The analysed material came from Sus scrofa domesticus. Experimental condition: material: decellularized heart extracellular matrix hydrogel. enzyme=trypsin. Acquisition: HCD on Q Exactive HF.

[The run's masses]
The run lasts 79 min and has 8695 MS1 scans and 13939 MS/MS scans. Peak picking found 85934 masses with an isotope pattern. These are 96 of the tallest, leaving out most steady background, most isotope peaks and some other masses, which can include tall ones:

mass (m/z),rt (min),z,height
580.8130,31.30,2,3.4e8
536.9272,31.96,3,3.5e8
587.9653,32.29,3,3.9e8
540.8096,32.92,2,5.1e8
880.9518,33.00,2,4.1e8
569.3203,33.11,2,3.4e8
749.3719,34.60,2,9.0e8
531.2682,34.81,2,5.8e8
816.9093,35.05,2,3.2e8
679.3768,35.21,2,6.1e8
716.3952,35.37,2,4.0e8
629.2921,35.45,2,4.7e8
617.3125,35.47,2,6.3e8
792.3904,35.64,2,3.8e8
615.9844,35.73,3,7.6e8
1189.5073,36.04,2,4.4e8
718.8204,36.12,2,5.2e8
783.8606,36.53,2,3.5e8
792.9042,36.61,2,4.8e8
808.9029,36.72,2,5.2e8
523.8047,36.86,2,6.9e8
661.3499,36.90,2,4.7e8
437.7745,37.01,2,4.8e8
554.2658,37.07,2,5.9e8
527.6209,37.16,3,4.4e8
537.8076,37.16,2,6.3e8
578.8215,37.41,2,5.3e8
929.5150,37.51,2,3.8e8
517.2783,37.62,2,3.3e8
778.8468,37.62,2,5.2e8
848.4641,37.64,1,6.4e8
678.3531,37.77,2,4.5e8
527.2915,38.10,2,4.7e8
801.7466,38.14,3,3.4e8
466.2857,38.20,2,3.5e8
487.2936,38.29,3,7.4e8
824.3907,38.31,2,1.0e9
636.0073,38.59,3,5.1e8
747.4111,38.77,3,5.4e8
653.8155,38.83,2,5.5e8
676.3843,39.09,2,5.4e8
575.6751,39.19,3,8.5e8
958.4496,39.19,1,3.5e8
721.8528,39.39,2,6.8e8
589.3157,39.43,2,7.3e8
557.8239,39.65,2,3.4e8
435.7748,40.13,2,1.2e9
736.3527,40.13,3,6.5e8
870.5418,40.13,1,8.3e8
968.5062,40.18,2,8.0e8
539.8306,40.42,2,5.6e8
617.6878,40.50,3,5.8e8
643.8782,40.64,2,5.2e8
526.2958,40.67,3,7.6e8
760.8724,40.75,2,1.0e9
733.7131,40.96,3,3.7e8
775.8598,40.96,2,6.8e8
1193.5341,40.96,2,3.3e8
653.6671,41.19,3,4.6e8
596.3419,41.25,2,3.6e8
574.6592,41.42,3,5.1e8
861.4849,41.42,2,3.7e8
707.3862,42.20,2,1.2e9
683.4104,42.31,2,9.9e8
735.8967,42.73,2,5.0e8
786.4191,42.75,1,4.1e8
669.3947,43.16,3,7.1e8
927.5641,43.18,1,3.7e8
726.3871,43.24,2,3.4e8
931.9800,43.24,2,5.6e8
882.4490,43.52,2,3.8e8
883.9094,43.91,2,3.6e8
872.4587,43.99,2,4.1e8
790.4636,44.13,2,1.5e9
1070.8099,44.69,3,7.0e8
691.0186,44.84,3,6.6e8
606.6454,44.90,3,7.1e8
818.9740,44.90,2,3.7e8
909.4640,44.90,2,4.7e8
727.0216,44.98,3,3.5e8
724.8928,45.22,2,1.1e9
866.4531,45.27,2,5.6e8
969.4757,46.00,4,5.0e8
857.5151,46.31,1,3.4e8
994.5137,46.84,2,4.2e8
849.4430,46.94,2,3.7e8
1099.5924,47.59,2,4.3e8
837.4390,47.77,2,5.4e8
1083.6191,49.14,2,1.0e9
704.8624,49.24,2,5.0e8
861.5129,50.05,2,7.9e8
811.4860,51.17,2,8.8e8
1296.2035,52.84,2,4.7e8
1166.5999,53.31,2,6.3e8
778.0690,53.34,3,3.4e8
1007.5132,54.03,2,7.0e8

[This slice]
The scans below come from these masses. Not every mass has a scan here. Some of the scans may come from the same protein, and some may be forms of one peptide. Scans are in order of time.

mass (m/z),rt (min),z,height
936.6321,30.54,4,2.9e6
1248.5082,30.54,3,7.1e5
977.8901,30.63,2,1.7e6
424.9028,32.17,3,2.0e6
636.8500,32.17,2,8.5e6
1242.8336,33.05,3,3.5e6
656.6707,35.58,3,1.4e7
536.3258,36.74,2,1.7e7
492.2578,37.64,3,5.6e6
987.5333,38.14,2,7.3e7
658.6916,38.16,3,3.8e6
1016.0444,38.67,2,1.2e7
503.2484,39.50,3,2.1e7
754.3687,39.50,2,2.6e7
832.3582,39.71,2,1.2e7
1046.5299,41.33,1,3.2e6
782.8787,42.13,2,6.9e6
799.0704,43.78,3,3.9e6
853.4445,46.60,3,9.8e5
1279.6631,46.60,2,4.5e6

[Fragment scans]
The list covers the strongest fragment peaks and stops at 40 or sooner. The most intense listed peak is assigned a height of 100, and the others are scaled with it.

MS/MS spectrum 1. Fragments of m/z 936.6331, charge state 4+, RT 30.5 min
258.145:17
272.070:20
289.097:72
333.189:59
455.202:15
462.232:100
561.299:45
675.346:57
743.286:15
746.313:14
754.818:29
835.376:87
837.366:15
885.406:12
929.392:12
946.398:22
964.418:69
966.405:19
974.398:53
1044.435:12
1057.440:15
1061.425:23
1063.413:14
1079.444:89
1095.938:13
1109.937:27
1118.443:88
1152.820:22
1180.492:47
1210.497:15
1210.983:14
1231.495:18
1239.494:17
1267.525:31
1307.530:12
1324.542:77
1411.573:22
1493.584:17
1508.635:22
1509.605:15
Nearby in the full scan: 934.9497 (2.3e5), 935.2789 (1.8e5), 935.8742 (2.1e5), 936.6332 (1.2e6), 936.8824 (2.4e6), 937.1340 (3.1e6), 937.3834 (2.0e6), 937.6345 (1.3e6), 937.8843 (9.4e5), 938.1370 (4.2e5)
Fragment assignments: 462.232 (y4+), 1079.444 (y9+), 1118.443 (b19++), 835.376 (y7+), 1324.542 (y12+), 289.097 (b2+), 964.418 (y8+), 333.189 (y3+), 675.346 (y6+), 1180.492 (y10+), 561.299 (y5+), 1267.525 (y11+), 754.818 (y14++), 1109.937 (b19-NH3++), 1061.425 (b18++), 1411.573 (y13+), 946.398 (y8-H2O+), 1508.635 (y14+), 272.070 (b2-NH3+), 455.202 (int PGYH), 1210.497 (b21++), 746.313 (y14-NH3++), 1307.530 (y12-NH3+)
Candidates, best first: {"C(+57.02)QPGYHSLTEAGC(+57.02)RPC(+57.02)SC(+57.02)NPSGSTDEC(+57.02)NVETGR": "90%"}
Source protein: Laminin subunit gamma-1 (LAMC1, A0A8D0REQ7)

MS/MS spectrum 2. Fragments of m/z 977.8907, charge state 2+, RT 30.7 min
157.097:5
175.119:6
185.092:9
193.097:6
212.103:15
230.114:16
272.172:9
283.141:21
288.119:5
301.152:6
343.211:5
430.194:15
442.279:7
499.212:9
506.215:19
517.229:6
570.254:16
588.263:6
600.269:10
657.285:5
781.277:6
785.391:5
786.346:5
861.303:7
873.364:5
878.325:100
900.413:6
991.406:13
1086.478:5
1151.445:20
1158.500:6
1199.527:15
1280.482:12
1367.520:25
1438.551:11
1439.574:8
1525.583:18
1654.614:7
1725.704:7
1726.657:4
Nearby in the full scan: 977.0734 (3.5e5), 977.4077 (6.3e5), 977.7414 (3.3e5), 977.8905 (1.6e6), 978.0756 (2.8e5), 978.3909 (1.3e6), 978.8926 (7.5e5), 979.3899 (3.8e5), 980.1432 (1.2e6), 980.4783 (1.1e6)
Fragment assignments: 878.325 (y7+), 1367.520 (y11+), 283.141 (b3-H2O+), 1151.445 (y9+), 506.215 (y4+), 1525.583 (y13+), 570.254 (b6-H2O+), 230.114 (b2+), 212.103 (b2-H2O+), 430.194 (b4+), 991.406 (y8+), 1280.482 (y10+), 1438.551 (y12+), 499.212 (b5-H2O+), 1654.614 (y14+), 861.303 (y7-NH3+), 301.152 (b3+), 175.119 (y1+), 588.263 (b6+), 781.277 (y6+), 517.229 (b5+), 657.285 (b7-H2O+), 288.119 (int AES)
Candidates, best first: {"(+57.02)-ATAESASEC(+57.02)LPC(+57.02)DC(+57.02)NGR": "70%"}
Source protein: Laminin subunit gamma-1 (LAMC1, A0A8D0REQ7), if the peptide is right

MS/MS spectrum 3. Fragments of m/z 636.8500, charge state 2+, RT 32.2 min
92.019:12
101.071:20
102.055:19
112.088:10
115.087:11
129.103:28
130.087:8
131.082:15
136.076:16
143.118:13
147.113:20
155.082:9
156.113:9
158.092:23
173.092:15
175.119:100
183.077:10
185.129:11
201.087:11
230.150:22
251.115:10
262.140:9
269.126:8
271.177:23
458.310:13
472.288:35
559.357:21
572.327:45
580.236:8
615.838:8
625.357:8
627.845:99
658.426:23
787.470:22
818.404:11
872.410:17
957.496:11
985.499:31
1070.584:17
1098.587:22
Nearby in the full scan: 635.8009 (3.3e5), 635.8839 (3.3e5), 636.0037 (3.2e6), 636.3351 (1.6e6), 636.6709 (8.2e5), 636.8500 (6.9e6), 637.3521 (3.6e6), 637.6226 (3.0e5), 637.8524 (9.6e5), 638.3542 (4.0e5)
Fragment assignments: 175.119 (y1+), 627.845 (parent-H2O++), 572.327 (y10++), 472.288 (y8++), 985.499 (b9+), 158.092 (y1-NH3+), 271.177 (y2-NH3+), 658.426 (y6+), 787.470 (y7+), 1098.587 (b10+), 559.357 (y5+), 102.055 (a1+), 872.410 (b8+), 1070.584 (a10+), 173.092 (a2+), 458.310 (y4+), 201.087 (b2+), 957.496 (a9+), 183.077 (b2-H2O+), 112.088 (R-NH3 immonium)
Candidates, best first: {"EAEREVTGLLR": "99%"}
Source protein: a variant or close relative of Laminin subunit gamma-1 (LAMC1, A0A8D0REQ7)

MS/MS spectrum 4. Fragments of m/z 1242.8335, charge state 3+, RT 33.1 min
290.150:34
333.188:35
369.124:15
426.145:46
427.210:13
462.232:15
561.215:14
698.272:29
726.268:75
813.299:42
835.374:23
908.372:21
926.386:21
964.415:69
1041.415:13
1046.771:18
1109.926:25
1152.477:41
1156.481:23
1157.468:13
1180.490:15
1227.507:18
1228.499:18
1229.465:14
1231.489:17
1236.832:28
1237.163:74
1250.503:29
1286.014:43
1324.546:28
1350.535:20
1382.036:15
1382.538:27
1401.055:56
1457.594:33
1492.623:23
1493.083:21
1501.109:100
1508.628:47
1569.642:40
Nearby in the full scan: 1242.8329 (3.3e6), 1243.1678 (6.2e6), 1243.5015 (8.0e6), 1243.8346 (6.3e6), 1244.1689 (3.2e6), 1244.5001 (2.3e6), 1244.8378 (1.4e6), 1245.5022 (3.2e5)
Relative to scan 1, the neutral mass is about 17.02 Da lighter. Shared peaks include scan 1's y3+, y4+, y7+, y8+, y10+, y12+ and y14+. Moved by the same mass, divided by the ion's charge: that scan's b19++ to 1109.926.
Fragment assignments: 1501.109 (y27++), 726.268 (b6+), 1237.163 (parent-NH3+++), 964.415 (y8+), 1401.055 (y25++), 1508.628 (y14+), 426.145 (b4+), 1286.014 (y23++), 813.299 (b7+), 1152.477 (y31+++), 1569.642 (y28++), 333.188 (y3+), 1457.594 (y26++), 698.272 (a6+), 1250.503 (y22++), 1236.832 (parent-H2O+++), 1324.546 (y12+), 1382.538 (b25++ isotope), 1109.926 (b19++), 835.374 (y7+), 1156.481 (b10+), 908.372 (b8-H2O+), 926.386 (b8+), 1350.535 (y24++), 1227.507 (b11+), 369.124 (b3+), 462.232 (y4+), 1180.490 (y10+), 1382.036 (b25++)
Candidates, best first: {"C(+57.02)Q(-17.03)PGYHSLTEAGC(+57.02)RPC(+57.02)SC(+57.02)NPSGSTDEC(+57.02)NVETGR": "70%"}
Source protein: Laminin subunit gamma-1 (LAMC1, A0A8D0REQ7), if the peptide is right

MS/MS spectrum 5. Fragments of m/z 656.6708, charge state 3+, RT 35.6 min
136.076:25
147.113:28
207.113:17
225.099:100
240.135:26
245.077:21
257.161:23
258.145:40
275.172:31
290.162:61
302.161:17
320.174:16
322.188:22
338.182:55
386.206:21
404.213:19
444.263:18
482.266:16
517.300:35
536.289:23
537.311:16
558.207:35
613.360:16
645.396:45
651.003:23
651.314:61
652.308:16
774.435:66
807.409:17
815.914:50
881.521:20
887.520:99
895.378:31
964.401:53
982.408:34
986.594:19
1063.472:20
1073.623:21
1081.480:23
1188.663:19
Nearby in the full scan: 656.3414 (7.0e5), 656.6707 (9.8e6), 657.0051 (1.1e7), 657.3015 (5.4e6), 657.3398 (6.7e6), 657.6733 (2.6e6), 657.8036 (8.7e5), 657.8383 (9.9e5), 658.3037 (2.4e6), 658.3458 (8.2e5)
Fragment assignments: 225.099 (b2+), 887.520 (y7+), 774.435 (y6+), 651.314 (b6+), 338.182 (b3+), 964.401 (b9-H2O+), 815.914 (y14++), 645.396 (y5+), 258.145 (y2-NH3+), 558.207 (int PTDED), 517.300 (y4+), 982.408 (b9+), 895.378 (b8+), 275.172 (y2+), 147.113 (y1+), 651.003 (parent-NH3+++), 1081.480 (b10+), 536.289 (b5+), 257.161 (y2-H2O+), 386.206 (y3-H2O+), 1073.623 (y9+), 245.077 (int DE), 1063.472 (b10-H2O+), 986.594 (y8+), 1188.663 (y10+), 404.213 (y3+), 444.263 (y7++), 807.409 (y14-NH3++), 537.311 (y9++), 320.174 (b3-H2O+)
Candidates, best first: {"HSLPTDEDSVLEKLEQK": "99%"}
Source protein: Microtubule-associated protein (A0A480TI18)

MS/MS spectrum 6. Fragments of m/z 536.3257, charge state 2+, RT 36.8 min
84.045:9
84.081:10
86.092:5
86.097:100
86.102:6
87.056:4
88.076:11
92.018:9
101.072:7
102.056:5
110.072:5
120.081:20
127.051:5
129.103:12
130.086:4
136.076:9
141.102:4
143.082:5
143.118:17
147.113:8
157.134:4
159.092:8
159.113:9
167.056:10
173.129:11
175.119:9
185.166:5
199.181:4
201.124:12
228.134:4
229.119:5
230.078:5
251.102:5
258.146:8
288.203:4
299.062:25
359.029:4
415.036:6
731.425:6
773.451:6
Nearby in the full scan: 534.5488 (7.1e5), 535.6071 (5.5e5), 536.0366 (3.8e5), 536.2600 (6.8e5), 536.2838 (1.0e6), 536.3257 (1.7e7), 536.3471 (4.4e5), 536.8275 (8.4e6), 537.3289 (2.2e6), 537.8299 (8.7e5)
Fragment assignments: none
Candidates, best first: none found

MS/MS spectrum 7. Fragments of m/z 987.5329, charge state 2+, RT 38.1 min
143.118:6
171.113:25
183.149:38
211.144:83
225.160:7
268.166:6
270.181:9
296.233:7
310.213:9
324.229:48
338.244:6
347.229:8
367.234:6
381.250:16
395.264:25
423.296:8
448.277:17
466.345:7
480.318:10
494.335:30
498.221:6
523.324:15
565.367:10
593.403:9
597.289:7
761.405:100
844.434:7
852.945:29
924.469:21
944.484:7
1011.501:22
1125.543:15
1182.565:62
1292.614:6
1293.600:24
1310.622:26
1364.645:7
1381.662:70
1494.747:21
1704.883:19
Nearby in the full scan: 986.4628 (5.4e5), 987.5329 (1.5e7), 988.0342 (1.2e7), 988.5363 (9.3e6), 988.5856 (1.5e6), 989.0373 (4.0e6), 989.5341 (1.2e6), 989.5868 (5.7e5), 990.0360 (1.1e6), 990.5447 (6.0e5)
Fragment assignments: 761.405 (y7+), 211.144 (int PL), 1381.662 (y13+), 1182.565 (y11+), 324.229 (int PLI), 183.149 (int PL-CO), 852.945 (y16++), 1310.622 (y12+), 171.113 (b2+), 395.264 (int PLIA), 1293.600 (y12-NH3+), 1011.501 (y9+), 924.469 (y8+), 1494.747 (y14+), 1704.883 (y16+), 448.277 (y4+), 381.250 (int AVPL), 523.324 (int PLIAQ), 1125.543 (y10+), 480.318 (b5+), 310.213 (int VPL), 270.181 (b3+), 593.403 (b6+), 423.296 (int VPLI), 347.229 (y3+), 844.434 (y16-NH3++), 1364.645 (y13-NH3+), 143.118 (a2+), 1292.614 (y12-H2O+), 268.166 (int AVP), 367.234 (b4+)
Candidates, best first: {"VAVPLIAQGNSYPSETTVK": "99%"}
Source protein: Laminin subunit gamma-1 (LAMC1, A0A8D0REQ7)

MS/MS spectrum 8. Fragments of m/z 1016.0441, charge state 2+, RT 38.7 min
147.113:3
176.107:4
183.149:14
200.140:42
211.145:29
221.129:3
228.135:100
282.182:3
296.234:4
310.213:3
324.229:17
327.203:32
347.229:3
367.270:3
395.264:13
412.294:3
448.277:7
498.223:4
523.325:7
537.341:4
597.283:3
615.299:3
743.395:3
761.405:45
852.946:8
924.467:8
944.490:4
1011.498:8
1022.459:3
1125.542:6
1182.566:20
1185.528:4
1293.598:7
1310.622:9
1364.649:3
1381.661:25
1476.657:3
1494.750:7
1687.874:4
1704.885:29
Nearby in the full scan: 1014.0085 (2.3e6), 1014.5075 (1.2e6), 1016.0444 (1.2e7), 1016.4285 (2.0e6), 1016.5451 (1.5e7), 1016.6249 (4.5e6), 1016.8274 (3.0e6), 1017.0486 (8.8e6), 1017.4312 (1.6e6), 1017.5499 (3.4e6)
Against scan 7, this peptide measures about 57.02 Da heavier. Recurring here: that scan's y9+, y10+, y11+, y12+, y13+, y14+, y16+ and y16++. Shifted by that mass: scan 7's b2+ to 228.135, b3+ to 327.203, b5+ to 537.341.
Fragment assignments: 228.135 (b2+), 761.405 (y7+), 200.140 (a2+), 327.203 (b3+), 1704.885 (y16+), 211.145 (int PL), 1381.661 (y13+), 1182.566 (y11+), 324.229 (int PLI), 183.149 (int PL-CO), 395.264 (int PLIA), 1310.622 (y12+), 924.467 (y8+), 852.946 (y16++), 1011.498 (y9+), 1293.598 (y12-NH3+), 1494.750 (y14+), 523.325 (int PLIAQ), 448.277 (y4+), 1125.542 (y10+), 537.341 (b5+), 347.229 (y3+), 310.213 (int VPL), 743.395 (y7-H2O+), 615.299 (int PSETTV), 147.113 (y1+)
Candidates, best first: {"(+57.02)-VAVPLIAQGNSYPSETTVK": "70%"}
Source protein: Laminin subunit gamma-1 (LAMC1, A0A8D0REQ7), if the peptide is right

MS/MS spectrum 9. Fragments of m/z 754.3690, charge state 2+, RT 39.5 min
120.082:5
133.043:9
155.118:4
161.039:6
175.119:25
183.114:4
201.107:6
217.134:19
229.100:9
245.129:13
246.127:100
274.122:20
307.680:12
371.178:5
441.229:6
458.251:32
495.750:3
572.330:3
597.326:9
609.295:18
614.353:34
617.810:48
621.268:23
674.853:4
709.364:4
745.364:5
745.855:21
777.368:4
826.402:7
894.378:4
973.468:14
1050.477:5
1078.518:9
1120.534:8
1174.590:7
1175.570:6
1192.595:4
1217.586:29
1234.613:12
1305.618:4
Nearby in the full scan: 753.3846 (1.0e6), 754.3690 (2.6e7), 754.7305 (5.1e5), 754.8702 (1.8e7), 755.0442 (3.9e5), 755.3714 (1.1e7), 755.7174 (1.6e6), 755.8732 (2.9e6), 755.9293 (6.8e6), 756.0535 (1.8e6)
Fragment assignments: 246.127 (a2+), 617.810 (y9++), 614.353 (y4+), 458.251 (y3+), 1217.586 (y9-NH3+), 175.119 (y1+), 621.268 (int PFFND), 745.855 (parent-NH3++), 274.122 (b2+), 217.134 (int PF-CO), 609.295 (y9-NH3++), 973.468 (y7-NH3+), 245.129 (int PF), 1234.613 (y9+), 597.326 (y4-NH3+), 133.043 (a1+), 1120.534 (y8-NH3+), 826.402 (y6-NH3+), 441.229 (y3-NH3+), 745.364 (parent-H2O++), 1050.477 (b8+), 371.178 (b3+), 120.082 (F immonium), 777.368 (int PFFNDR), 894.378 (b7+), 495.750 (y7++)
Candidates, best first: {"C(+57.02)LPFFNDRPWR": "99%"}
Source protein: Laminin subunit gamma-1 (LAMC1, A0A8D0REQ7)

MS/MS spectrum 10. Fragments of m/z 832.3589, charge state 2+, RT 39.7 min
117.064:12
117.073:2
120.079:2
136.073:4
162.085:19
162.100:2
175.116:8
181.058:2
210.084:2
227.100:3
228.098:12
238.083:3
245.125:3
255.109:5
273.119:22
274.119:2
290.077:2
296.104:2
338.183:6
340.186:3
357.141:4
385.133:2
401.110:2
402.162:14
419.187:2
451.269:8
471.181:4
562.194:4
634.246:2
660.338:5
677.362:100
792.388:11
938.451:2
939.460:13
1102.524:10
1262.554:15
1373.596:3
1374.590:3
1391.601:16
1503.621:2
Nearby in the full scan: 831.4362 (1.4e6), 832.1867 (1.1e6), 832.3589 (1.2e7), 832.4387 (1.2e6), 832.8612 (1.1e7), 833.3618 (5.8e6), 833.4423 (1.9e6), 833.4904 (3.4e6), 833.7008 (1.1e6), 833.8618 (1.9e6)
Fragment assignments: 677.362 (y5+), 273.119 (b2+), 1391.601 (y10+), 1262.554 (y9+), 402.162 (b3+), 939.460 (y7+), 117.064 (a1+), 792.388 (y6+), 1102.524 (y8+), 451.269 (y3+), 175.116 (y1+), 338.183 (y2+), 255.109 (b2-H2O+), 660.338 (y5-NH3+), 562.194 (b4+), 136.073 (Y immonium), 245.125 (a2+), 340.186 (int PEL), 1374.590 (y10-H2O+ isotope), 1373.596 (y10-H2O+), 385.133 (b3-NH3+), 120.079 (F immonium)
Candidates, best first: {"(+57.02)-SQEC(+57.02)YFDPELYR": "65%"}
Source protein: Laminin subunit gamma-1 (LAMC1, A0A8D0REQ7), if the peptide is right

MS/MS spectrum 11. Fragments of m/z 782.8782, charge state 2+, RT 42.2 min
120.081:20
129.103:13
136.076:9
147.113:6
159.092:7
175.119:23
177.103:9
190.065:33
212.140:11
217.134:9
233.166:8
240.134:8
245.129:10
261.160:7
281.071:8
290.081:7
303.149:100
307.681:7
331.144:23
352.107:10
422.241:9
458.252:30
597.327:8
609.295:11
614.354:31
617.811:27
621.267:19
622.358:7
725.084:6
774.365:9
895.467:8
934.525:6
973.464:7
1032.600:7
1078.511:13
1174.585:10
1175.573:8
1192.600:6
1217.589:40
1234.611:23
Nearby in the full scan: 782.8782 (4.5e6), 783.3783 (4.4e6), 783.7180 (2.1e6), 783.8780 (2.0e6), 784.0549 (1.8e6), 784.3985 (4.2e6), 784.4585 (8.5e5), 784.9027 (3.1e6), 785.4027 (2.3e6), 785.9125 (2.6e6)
Fragment assignments: 303.149 (a2+), 1217.589 (y9-NH3+), 190.065 (a1+), 614.354 (y4+), 458.252 (y3+), 617.811 (y9++), 175.119 (y1+), 1234.611 (y9+), 331.144 (b2+), 120.081 (F immonium), 621.267 (int PFFND), 609.295 (y9-NH3++), 245.129 (int PF), 217.134 (int PF-CO), 774.365 (parent-NH3++), 597.327 (y4-NH3+), 159.092 (W immonium), 973.464 (y7-NH3+)
Candidates, best first: {"(+57.02)-C(+57.02)LPFFNDRPWR": "40%"}
Source protein: Laminin subunit gamma-1 (LAMC1, A0A8D0REQ7), if the peptide is right

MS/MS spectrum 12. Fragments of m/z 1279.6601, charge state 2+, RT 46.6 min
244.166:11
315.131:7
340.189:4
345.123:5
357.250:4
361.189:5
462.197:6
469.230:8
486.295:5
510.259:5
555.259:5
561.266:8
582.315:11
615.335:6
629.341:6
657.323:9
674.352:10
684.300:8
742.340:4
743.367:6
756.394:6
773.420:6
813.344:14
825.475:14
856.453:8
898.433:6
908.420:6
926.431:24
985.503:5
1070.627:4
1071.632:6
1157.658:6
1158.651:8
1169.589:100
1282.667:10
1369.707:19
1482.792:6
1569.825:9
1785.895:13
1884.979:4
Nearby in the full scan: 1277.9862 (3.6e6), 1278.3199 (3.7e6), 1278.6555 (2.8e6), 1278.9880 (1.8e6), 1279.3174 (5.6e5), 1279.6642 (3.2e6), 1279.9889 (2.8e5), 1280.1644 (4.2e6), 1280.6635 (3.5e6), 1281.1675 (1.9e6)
Fragment assignments: 1169.589 (y10+), 1369.707 (y12+), 825.475 (y7+), 1785.895 (y16+), 244.166 (y2+), 582.315 (int PLEEL), 674.352 (b6+), 1282.667 (y11+), 657.323 (b6-NH3+), 1569.825 (y14+), 684.300 (int PSC(+57.02)PLE), 469.230 (int PLEE), 315.131 (int AEN), 615.335 (y5+), 756.394 (b7-NH3+), 1482.792 (y13+), 462.197 (int AENF), 773.420 (b7+), 510.259 (b5-NH3+), 486.295 (y4+), 345.123 (int PSC(+57.02)), 985.503 (y8+), 555.259 (int PSC(+57.02)PL), 361.189 (int NFV), 1884.979 (y17+), 340.189 (int PLE), 357.250 (y3+)
Candidates, best first: {"LVAENFVSESLSIPSC(+57.02)PLEELPK": "99%"}
Source protein: Microtubule-associated protein (A0A480TI18)

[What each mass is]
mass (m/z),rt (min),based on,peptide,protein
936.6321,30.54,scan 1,C(+57.02)QPGYHSLTEAGC(+57.02)RPC(+57.02)SC(+57.02)NPSGSTDEC(+57.02)NVETGR,LAMC1
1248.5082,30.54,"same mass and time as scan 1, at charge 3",C(+57.02)QPGYHSLTEAGC(+57.02)RPC(+57.02)SC(+57.02)NPSGSTDEC(+57.02)NVETGR,LAMC1
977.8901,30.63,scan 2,(+57.02)-ATAESASEC(+57.02)LPC(+57.02)DC(+57.02)NGR (uncertain),"LAMC1, if the peptide is right"
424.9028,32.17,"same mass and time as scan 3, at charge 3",EAEREVTGLLR,a variant or close relative of LAMC1
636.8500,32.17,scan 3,EAEREVTGLLR,a variant or close relative of LAMC1
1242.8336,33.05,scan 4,C(+57.02)Q(-17.03)PGYHSLTEAGC(+57.02)RPC(+57.02)SC(+57.02)NPSGSTDEC(+57.02)NVETGR (uncertain),"LAMC1, if the peptide is right"
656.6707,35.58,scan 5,HSLPTDEDSVLEKLEQK,Microtubule-associated protein (A0A480TI18)
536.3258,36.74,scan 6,unknown,-
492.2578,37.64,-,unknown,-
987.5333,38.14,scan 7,VAVPLIAQGNSYPSETTVK,LAMC1
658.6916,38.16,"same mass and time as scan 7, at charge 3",VAVPLIAQGNSYPSETTVK,LAMC1
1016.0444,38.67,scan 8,(+57.02)-VAVPLIAQGNSYPSETTVK (uncertain),"LAMC1, if the peptide is right"
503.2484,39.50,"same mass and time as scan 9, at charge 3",C(+57.02)LPFFNDRPWR,LAMC1
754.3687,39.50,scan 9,C(+57.02)LPFFNDRPWR,LAMC1
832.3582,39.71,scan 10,(+57.02)-SQEC(+57.02)YFDPELYR (uncertain),"LAMC1, if the peptide is right"
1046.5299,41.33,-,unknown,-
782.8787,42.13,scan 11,(+57.02)-C(+57.02)LPFFNDRPWR (only a guess),"LAMC1, if the peptide is right"
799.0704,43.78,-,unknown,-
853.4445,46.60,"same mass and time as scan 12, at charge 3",LVAENFVSESLSIPSC(+57.02)PLEELPK,Microtubule-associated protein (A0A480TI18)
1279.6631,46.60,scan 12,LVAENFVSESLSIPSC(+57.02)PLEELPK,Microtubule-associated protein (A0A480TI18)

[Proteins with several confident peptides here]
- Scans 1, 3, 7 and 9: 4 peptides of Laminin subunit gamma-1 (LAMC1, A0A8D0REQ7) or of its close relatives. Scans 2, 4, 8, 10 and 11 may belong here too.
- Scans 5 and 12: 2 peptides of Microtubule-associated protein (A0A480TI18). These scans cover residues 600-616 and 803-825 of its 2298 residues.